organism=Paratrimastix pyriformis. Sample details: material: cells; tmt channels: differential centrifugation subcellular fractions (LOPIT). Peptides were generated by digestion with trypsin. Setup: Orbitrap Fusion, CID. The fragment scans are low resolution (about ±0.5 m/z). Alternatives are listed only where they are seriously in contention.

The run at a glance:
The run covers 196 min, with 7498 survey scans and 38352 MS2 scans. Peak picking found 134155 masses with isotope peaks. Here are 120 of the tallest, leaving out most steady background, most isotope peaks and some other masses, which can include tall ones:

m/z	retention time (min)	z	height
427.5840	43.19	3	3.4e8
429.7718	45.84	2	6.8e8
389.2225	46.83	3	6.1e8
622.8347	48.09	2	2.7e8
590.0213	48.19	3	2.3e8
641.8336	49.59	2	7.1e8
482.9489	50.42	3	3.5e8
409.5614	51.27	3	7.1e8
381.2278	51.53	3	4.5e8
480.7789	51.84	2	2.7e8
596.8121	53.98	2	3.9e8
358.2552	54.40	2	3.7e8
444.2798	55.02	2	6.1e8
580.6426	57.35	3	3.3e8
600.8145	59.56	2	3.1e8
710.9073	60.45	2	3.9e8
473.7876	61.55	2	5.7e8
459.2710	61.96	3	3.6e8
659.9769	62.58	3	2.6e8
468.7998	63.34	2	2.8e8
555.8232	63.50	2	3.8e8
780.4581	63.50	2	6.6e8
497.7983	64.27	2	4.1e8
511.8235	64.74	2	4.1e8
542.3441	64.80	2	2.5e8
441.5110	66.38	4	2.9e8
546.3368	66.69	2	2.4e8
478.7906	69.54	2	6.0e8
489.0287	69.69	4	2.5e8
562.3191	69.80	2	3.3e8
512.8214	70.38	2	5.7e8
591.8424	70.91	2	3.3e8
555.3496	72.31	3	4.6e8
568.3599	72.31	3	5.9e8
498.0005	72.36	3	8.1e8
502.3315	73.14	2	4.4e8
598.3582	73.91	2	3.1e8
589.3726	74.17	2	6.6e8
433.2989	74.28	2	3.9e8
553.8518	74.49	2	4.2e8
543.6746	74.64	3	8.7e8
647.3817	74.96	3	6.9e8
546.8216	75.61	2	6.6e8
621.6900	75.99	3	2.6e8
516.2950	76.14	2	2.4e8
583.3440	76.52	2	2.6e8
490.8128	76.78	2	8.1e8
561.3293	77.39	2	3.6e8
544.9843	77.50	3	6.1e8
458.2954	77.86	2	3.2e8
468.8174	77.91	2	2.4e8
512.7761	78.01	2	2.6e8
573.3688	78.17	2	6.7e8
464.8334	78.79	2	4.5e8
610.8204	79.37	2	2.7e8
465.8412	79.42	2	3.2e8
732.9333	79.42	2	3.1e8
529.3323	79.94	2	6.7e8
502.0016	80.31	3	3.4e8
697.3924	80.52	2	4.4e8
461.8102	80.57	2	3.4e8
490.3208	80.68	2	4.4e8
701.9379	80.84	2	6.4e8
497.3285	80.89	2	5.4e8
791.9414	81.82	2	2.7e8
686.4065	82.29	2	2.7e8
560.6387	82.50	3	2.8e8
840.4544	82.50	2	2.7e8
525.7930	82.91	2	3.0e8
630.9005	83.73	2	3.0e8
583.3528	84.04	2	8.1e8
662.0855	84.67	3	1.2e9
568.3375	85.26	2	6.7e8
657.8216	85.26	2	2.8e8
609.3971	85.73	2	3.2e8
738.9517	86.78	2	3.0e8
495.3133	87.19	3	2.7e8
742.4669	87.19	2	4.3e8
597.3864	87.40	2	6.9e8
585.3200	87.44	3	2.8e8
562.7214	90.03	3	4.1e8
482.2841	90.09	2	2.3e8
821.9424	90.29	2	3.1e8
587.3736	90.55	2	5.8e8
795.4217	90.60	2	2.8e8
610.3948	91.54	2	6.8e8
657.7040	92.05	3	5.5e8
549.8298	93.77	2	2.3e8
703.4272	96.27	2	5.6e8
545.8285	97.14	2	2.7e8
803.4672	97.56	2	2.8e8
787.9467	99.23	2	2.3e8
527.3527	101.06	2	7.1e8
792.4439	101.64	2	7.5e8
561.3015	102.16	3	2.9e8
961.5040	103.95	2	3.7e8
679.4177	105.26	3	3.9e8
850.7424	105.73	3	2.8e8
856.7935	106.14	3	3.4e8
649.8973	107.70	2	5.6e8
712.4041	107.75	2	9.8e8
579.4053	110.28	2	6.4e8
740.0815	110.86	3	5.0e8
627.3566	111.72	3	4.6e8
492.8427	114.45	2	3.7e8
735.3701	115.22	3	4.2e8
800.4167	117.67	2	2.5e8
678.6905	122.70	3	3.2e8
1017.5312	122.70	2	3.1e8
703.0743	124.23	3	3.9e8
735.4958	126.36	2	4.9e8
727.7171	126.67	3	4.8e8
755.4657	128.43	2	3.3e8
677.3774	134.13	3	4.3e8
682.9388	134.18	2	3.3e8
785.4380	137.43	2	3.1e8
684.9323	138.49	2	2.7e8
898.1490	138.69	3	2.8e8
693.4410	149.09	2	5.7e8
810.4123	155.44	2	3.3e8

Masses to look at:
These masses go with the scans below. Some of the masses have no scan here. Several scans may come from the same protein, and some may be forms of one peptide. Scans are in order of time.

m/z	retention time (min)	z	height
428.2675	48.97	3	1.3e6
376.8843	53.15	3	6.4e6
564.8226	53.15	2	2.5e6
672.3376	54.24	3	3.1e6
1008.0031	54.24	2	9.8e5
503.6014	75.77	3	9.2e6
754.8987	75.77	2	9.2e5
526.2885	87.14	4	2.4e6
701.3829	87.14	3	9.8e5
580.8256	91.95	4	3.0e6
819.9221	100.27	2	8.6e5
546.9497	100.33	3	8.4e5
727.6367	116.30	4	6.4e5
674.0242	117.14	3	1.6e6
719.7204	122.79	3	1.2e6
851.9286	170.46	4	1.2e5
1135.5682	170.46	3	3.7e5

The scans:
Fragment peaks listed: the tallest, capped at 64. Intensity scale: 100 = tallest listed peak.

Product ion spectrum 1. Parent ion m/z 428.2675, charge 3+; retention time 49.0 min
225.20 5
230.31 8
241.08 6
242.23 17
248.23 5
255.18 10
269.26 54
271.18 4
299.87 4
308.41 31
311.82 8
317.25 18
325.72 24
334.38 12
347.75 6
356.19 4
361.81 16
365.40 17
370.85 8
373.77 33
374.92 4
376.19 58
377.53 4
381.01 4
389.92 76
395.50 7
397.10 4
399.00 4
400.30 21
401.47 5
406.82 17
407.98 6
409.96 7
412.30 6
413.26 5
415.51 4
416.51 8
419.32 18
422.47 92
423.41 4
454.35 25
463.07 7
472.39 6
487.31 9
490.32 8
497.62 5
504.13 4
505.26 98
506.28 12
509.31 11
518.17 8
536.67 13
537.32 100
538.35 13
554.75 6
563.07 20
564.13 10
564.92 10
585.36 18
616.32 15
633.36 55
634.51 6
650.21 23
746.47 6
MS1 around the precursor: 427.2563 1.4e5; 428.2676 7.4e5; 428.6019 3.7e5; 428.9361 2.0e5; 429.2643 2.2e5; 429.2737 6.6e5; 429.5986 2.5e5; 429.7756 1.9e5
Candidate sequences:
1. [TMT6plex]-VAHLQEK[TMT6plex] 98%
Peak identities: b3 2+ = 269.26 | b4 2+ = 325.72 | y4 2+ = 373.77 | y1 = 376.19 | b5 2+ = 389.92 | b2 = 400.30 | b2 iso1 = 401.47 | prec-H2O 3+ = 422.47 | b6 2+ = 454.35 | y2-H2O = 487.31 | y2 = 505.26 | y2 iso1 = 506.28 | a3 = 509.31 | b3 = 537.32 | b3 iso1 = 538.35 | y3-NH3 = 616.32 | y3 = 633.36 | y3 iso1 = 634.51 | y4 = 746.47

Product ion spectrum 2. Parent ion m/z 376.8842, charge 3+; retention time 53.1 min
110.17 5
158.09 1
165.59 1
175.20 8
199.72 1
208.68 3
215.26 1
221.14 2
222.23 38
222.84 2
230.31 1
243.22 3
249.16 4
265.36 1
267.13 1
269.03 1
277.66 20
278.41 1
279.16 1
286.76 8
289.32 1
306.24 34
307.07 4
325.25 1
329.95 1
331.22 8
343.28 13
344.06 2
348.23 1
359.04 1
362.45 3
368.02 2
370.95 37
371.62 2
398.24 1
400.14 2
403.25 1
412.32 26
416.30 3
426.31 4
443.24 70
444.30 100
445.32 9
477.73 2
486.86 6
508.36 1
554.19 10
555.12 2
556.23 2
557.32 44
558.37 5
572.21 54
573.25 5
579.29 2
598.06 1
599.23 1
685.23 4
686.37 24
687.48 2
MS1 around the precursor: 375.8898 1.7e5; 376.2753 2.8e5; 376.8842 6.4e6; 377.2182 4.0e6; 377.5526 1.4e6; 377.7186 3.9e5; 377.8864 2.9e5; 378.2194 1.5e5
Candidate sequences:
1. [TMT6plex]-TIIEHMR 99%
Peak identities: immonium H = 110.17 | y1 = 175.20 | y3 2+ = 222.23 | y4-H2O 2+ = 277.66 | y4 2+ = 286.76 | y2 = 306.24 | b1 = 331.22 | y5 2+ = 343.28 | prec-H2O 3+ = 370.95 | b5 2+ = 412.32 | a2 = 416.30 | y3 = 443.24 | b2 = 444.30 | b2 iso1 = 445.32 | b6 2+ = 477.73 | y4-H2O = 554.19 | y4-H2O iso1 = 555.12 | b3 = 557.32 | b3 iso1 = 558.37 | y4 = 572.21 | y4 iso1 = 573.25 | y5 = 685.23 | b4 = 686.37 | b4 iso1 = 687.48

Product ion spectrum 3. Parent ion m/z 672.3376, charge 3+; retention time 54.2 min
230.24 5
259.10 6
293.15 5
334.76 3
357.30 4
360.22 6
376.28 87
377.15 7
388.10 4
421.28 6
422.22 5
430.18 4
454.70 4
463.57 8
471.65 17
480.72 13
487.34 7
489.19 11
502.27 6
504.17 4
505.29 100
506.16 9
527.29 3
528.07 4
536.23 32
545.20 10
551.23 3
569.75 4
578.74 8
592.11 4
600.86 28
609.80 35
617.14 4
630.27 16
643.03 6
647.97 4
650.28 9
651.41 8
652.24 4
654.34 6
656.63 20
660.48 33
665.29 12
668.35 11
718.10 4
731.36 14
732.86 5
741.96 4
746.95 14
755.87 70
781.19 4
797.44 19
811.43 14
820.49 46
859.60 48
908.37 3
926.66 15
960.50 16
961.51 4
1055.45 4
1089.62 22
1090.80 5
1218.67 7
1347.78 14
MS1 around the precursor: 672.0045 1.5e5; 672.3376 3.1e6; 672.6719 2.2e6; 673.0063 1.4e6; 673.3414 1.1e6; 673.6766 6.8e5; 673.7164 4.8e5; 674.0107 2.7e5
Candidate sequences:
1. [TMT6plex]-SGQQTQTEEEYEK[TMT6plex] 99%
Peak identities: y3 2+ = 334.76 | y1 = 376.28 | y1 iso1 = 377.15 | b6-H2O 2+ = 421.28 | b6 2+ = 430.18 | b7-H2O 2+ = 471.65 | b7 2+ = 480.72 | y2-H2O = 487.34 | b3 = 502.27 | y2 = 505.29 | y2 iso1 = 506.16 | b8-H2O 2+ = 536.23 | b8 2+ = 545.20 | y7-H2O 2+ = 569.75 | y7 2+ = 578.74 | b9-H2O 2+ = 600.86 | b9 2+ = 609.80 | b4 = 630.27 | y8 2+ = 643.03 | y3-H2O = 650.28 | b10-H2O 2+ = 665.29 | y3 = 668.35 | b5 = 731.36 | b11-H2O 2+ = 746.95 | b11 2+ = 755.87 | y4 = 797.44 | b12-H2O 2+ = 811.43 | b12 2+ = 820.49 | b6 = 859.60 | y5-H2O = 908.37 | y5 = 926.66 | b7 = 960.50 | b7 iso1 = 961.51 | y6 = 1055.45 | b8 = 1089.62 | b8 iso1 = 1090.80 | b9 = 1218.67 | b10 = 1347.78

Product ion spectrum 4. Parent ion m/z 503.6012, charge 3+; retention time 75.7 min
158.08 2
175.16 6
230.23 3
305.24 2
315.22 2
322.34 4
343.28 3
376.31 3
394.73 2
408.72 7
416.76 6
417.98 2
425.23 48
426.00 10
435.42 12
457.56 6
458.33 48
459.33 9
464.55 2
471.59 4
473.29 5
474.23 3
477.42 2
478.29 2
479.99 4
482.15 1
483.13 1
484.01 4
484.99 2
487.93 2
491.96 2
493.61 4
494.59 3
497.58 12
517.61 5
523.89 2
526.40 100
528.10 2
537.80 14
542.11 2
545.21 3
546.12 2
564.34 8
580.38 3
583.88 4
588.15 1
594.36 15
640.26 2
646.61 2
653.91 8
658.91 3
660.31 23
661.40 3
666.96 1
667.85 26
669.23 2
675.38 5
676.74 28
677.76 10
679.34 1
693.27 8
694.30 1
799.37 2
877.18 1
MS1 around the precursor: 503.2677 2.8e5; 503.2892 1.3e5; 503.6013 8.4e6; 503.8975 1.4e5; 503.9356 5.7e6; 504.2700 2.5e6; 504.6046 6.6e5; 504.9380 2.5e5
Candidate sequences:
1. [TMT6plex]-IDSDREELFR 99%
Peak identities: y1 = 175.16 | b1 = 343.28 | b5 2+ = 408.72 | y6 2+ = 425.23 | y3 = 435.42 | b2 = 458.33 | b2 iso1 = 459.33 | b6 2+ = 473.29 | prec-H2O 3+ = 497.58 | y8 2+ = 526.40 | b7 2+ = 537.80 | b3 = 545.21 | y4 = 564.34 | y9 2+ = 583.88 | b8 2+ = 594.36 | b4 = 660.31 | b4 iso1 = 661.40 | b9 2+ = 667.85 | y5 = 693.27 | y5 iso1 = 694.30

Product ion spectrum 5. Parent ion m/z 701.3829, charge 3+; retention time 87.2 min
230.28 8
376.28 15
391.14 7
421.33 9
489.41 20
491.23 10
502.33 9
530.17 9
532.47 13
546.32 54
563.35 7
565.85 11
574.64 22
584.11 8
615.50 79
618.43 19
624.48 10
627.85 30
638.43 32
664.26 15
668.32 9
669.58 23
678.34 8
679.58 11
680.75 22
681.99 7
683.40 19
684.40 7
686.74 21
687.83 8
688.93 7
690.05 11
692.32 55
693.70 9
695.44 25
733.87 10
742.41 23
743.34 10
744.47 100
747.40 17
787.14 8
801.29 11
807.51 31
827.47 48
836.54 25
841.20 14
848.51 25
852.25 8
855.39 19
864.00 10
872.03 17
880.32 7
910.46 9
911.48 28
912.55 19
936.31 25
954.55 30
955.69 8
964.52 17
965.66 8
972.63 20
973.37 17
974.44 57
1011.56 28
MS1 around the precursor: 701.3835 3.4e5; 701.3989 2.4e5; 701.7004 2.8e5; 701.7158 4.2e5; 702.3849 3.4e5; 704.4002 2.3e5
Candidate sequences:
1. [TMT6plex]-YHPDVIHYTEELK[TMT6plex] 99%
Peak identities: y1 = 376.28 | b5 2+ or y8 3+ = 421.33 | y2 = 489.41 | a2 = 502.33 | b7 2+ = 546.32 | y3 = 618.43 | b8 2+ = 627.85 | b9-H2O 2+ = 669.58 | b9 2+ = 678.34 | prec-H2O 3+ = 695.44 | b10-H2O 2+ = 733.87 | b4 = 742.41 | b4 iso1 = 743.34 | y4 = 747.40 | y11 2+ = 787.14 | b11 2+ = 807.51 | y5 = 848.51 | b12 2+ = 864.00 | b6 = 954.55 | b6 iso1 = 955.69 | y6 = 1011.56

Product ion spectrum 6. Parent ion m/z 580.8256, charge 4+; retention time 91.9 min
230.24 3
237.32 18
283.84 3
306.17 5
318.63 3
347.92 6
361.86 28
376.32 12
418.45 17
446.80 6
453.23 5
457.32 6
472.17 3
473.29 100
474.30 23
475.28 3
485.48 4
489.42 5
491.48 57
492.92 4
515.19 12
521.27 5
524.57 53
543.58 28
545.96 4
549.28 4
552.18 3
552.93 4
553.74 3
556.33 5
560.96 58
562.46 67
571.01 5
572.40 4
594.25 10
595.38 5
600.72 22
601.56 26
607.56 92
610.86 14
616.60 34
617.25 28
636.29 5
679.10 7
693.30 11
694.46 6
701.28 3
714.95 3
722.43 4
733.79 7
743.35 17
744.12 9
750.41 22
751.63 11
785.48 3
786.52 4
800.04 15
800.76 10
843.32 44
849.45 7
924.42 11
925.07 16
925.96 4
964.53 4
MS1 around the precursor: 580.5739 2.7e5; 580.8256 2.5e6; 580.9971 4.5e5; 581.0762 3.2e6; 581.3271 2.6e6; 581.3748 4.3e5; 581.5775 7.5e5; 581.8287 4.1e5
Candidate sequences:
1. [TMT6plex]-GLGHQLGLDVHDVGGYPK[TMT6plex] 99%
Peak identities: y2 2+ = 237.32 | b5 2+ = 361.86 | y1 = 376.32 | b6 2+ = 418.45 | b3 = 457.32 | y2 = 473.29 | y2 iso1 = 474.30 | b12 3+ = 491.48 | b13 3+ = 524.57 | b14 3+ = 543.58 | b9 2+ = 560.96 | b15 3+ = 562.46 | b4 = 594.25 | b4 iso1 = 595.38 | y9 2+ = 600.72 | y3 = 636.29 | y4 = 693.30 | y4 iso1 = 694.46 | y11 2+ = 714.95 | b5 = 722.43 | y12 2+ = 743.35 | y5 = 750.41 | y13 2+ = 800.04 | b15 2+ = 843.32 | y6 = 849.45 | b16 2+ = 924.42 | y7 = 964.53

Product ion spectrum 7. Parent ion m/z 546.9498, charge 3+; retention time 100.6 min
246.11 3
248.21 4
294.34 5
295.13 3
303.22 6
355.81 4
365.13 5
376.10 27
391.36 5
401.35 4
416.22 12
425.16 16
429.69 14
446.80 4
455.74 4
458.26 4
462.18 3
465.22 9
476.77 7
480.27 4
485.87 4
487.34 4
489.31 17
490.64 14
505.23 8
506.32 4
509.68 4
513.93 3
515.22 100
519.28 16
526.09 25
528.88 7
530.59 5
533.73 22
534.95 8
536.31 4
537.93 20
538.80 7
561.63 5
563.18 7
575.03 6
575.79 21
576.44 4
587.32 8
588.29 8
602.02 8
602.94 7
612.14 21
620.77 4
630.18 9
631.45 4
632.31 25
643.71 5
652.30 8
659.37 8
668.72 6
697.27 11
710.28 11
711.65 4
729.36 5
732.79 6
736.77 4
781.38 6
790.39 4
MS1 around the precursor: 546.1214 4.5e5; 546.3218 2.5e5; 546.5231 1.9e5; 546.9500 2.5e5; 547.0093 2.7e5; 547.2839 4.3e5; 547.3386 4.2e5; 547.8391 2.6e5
Candidate sequences:
1. [TMT6plex]-EAAEVEAFM[Oxidation]LGAR 99%
Peak identities: y2 = 246.11 | y3 = 303.22 | y4 = 416.22 | b6 2+ = 429.69 | b7 2+ = 465.22 | y5 = 563.18 | b9 2+ or b4-H2O = 612.14 | b4 = 630.18 | b11 2+ = 697.27 | y6 = 710.28 | b5 = 729.36 | y7 = 781.38

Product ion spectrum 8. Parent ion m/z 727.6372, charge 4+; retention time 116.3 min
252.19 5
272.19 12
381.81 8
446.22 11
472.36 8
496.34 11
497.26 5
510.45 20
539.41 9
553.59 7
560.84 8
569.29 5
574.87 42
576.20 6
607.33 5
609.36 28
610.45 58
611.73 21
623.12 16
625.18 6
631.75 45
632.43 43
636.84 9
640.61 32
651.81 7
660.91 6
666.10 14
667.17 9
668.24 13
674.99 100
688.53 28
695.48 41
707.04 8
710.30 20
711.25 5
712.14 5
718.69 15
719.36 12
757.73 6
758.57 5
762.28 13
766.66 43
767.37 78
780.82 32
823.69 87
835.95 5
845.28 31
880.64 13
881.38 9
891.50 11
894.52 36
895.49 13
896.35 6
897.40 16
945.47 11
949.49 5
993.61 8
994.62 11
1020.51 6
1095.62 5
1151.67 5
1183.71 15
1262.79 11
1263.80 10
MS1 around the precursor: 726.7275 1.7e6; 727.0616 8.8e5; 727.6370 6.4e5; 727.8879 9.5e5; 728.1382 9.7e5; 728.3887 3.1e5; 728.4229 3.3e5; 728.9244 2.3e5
Candidate sequences:
1. [TMT6plex]-YMTHEQEAELALPATVAVDHAILR 99%
Peak identities: b4 2+ = 381.81 | b5 2+ = 446.22 | y4 = 472.36 | a2 = 496.34 | b6 2+ = 510.45 | b7 2+ = 574.87 | b3-H2O = 607.33 | y5 = 609.36 | b8 2+ = 610.45 | b3 = 625.18 | y12 2+ = 631.75 | b9 2+ = 674.99 | y13 2+ = 688.53 | b4 = 762.28 | b11 2+ = 766.66 | y15 2+ = 780.82 | b12 2+ or y7 = 823.69 | y16-H2O 2+ = 835.95 | y16 2+ = 845.28 | y17 2+ = 880.64 | b5 = 891.50 | y8 = 894.52 | y8 iso1 = 895.49 | y18 2+ = 945.47 | y9 = 993.61 | y22-H2O 2+ = 1183.71 | y12 = 1262.79 | y12 iso1 = 1263.80

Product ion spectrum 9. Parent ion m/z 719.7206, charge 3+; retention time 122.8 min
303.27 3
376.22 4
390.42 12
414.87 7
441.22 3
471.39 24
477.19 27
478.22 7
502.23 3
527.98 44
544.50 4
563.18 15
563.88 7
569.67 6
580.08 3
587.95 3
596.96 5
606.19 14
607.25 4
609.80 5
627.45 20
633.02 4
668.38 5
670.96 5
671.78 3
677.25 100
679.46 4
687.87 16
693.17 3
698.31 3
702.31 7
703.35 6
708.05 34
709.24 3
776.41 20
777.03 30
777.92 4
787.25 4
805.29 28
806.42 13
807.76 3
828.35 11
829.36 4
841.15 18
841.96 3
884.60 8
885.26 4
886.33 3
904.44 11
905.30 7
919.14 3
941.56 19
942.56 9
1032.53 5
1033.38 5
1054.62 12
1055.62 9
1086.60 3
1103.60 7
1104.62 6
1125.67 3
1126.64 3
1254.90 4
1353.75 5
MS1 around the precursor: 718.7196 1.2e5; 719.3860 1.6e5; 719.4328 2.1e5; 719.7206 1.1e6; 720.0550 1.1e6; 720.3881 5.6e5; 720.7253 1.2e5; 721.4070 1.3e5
Candidate sequences:
1. [TMT6plex]-LDNANALIAQVQAESSQR 99%
Peak identities: y2 = 303.27 | b7 2+ = 471.39 | y4 = 477.19 | y4 iso1 = 478.22 | b8 2+ = 527.98 | b9 2+ = 563.18 | y5 = 606.19 | y5 iso1 = 607.25 | b10 2+ = 627.45 | y6 = 677.25 | b13 2+ = 776.41 | y7-H2O = 787.25 | y7 = 805.29 | y7 iso1 = 806.42 | b6 = 828.35 | b6 iso1 = 829.36 | b14 2+ = 841.15 | b15 2+ = 884.60 | y8 = 904.44 | y8 iso1 = 905.30 | b7 = 941.56 | b7 iso1 = 942.56 | y9 = 1032.53 | b8 = 1054.62 | b8 iso1 = 1055.62 | y10 = 1103.60 | y10 iso1 = 1104.62 | b9 = 1125.67 | b9 iso1 = 1126.64

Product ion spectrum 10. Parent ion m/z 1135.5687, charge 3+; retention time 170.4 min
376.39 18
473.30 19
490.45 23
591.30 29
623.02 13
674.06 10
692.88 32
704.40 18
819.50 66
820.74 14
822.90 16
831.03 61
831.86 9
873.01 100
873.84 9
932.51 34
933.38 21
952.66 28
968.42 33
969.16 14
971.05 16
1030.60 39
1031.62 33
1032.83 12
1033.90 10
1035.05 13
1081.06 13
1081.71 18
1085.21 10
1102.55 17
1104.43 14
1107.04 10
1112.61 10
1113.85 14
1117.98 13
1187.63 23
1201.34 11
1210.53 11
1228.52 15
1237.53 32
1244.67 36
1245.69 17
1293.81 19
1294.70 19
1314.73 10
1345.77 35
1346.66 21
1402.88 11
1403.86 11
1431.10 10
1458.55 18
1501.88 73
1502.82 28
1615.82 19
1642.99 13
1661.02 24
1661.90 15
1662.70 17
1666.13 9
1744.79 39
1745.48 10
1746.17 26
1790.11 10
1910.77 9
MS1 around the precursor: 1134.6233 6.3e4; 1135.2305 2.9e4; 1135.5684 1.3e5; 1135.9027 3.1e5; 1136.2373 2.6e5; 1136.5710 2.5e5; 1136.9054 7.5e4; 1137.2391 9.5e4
Candidate sequences:
1. [TMT6plex]-QDSNFFYLTGVNEPDC[Carbamidomethyl]WAVLDLTNK[TMT6plex] 99%
Peak identities: y1 = 376.39 | b2 = 473.30 | y2 = 490.45 | y3 = 591.30 | b8 2+ = 623.02 | y4 = 704.40 | y5 = 819.50 | y12 2+ = 831.03 | b13 2+ = 873.01 | y6 = 932.51 | y6 iso1 = 933.38 | y14 2+ = 952.66 | b6 = 968.42 | y16 2+ = 1030.60 | y17 2+ = 1081.06 | y8 = 1102.55 | b18 2+ = 1187.63 | b19 2+ = 1237.53 | b8 = 1244.67 | b8 iso1 = 1245.69 | b20 2+ = 1293.81 | b9 = 1345.77 | b9 iso1 = 1346.66 | b10 = 1402.88 | b10 iso1 = 1403.86 | b11 = 1501.88 | b11 iso1 = 1502.82 | b12 = 1615.82 | y12 = 1661.02 | y12 iso1 = 1661.90 | b13 = 1744.79 | y13 = 1790.11

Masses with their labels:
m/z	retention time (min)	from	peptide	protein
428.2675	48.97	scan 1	[TMT6plex]-VAHLQEK[TMT6plex]	Uncharacterized protein (A0ABQ8U645)
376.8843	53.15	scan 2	[TMT6plex]-TIIEHMR	Xaa-Pro dipeptidase (A0ABQ8V168)
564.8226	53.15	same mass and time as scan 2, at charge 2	[TMT6plex]-TIIEHMR	Xaa-Pro dipeptidase (A0ABQ8V168)
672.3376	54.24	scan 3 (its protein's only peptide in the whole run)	[TMT6plex]-SGQQTQTEEEYEK[TMT6plex]	Eukaryotic initiation factor 4e (A0ABQ8UMZ5) (rests on one peptide)
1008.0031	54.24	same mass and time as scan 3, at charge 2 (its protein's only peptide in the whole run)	[TMT6plex]-SGQQTQTEEEYEK[TMT6plex]	Eukaryotic initiation factor 4e (A0ABQ8UMZ5) (rests on one peptide)
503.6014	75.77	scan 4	[TMT6plex]-IDSDREELFR	Xaa-Pro dipeptidase (A0ABQ8V168)
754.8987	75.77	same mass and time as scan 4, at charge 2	[TMT6plex]-IDSDREELFR	Xaa-Pro dipeptidase (A0ABQ8V168)
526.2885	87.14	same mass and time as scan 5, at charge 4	[TMT6plex]-YHPDVIHYTEELK[TMT6plex]	Xaa-Pro dipeptidase (A0ABQ8V168)
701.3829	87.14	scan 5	[TMT6plex]-YHPDVIHYTEELK[TMT6plex]	Xaa-Pro dipeptidase (A0ABQ8V168)
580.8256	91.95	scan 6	[TMT6plex]-GLGHQLGLDVHDVGGYPK[TMT6plex]	Xaa-Pro dipeptidase (A0ABQ8V168)
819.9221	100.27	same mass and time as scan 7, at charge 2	[TMT6plex]-EAAEVEAFM[Oxidation]LGAR	Xaa-Pro dipeptidase (A0ABQ8V168)
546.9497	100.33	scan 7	[TMT6plex]-EAAEVEAFM[Oxidation]LGAR	Xaa-Pro dipeptidase (A0ABQ8V168)
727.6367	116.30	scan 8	[TMT6plex]-YMTHEQEAELALPATVAVDHAILR	Xaa-Pro dipeptidase (A0ABQ8V168)
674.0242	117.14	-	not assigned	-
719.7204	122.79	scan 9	[TMT6plex]-LDNANALIAQVQAESSQR	Uncharacterized protein (A0ABQ8U645)
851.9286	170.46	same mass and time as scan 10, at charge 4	[TMT6plex]-QDSNFFYLTGVNEPDC[Carbamidomethyl]WAVLDLTNK[TMT6plex]	Xaa-Pro dipeptidase (A0ABQ8V168)
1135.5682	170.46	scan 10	[TMT6plex]-QDSNFFYLTGVNEPDC[Carbamidomethyl]WAVLDLTNK[TMT6plex]	Xaa-Pro dipeptidase (A0ABQ8V168)

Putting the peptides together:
- Scans 1 and 9: 2 peptides of Uncharacterized protein (PAPYR_10376, A0ABQ8U645). These scans cover residues 246-252 and 260-277 of its 519 residues.
- Scans 2, 4, 5, 6, 7, 8 and 10: 7 peptides of Xaa-Pro dipeptidase (PAPYR_15, A0ABQ8V168). These scans cover residues 63-97, 126-138, 159-182, 318-324, 370-387 and 474-486 of its 488 residues.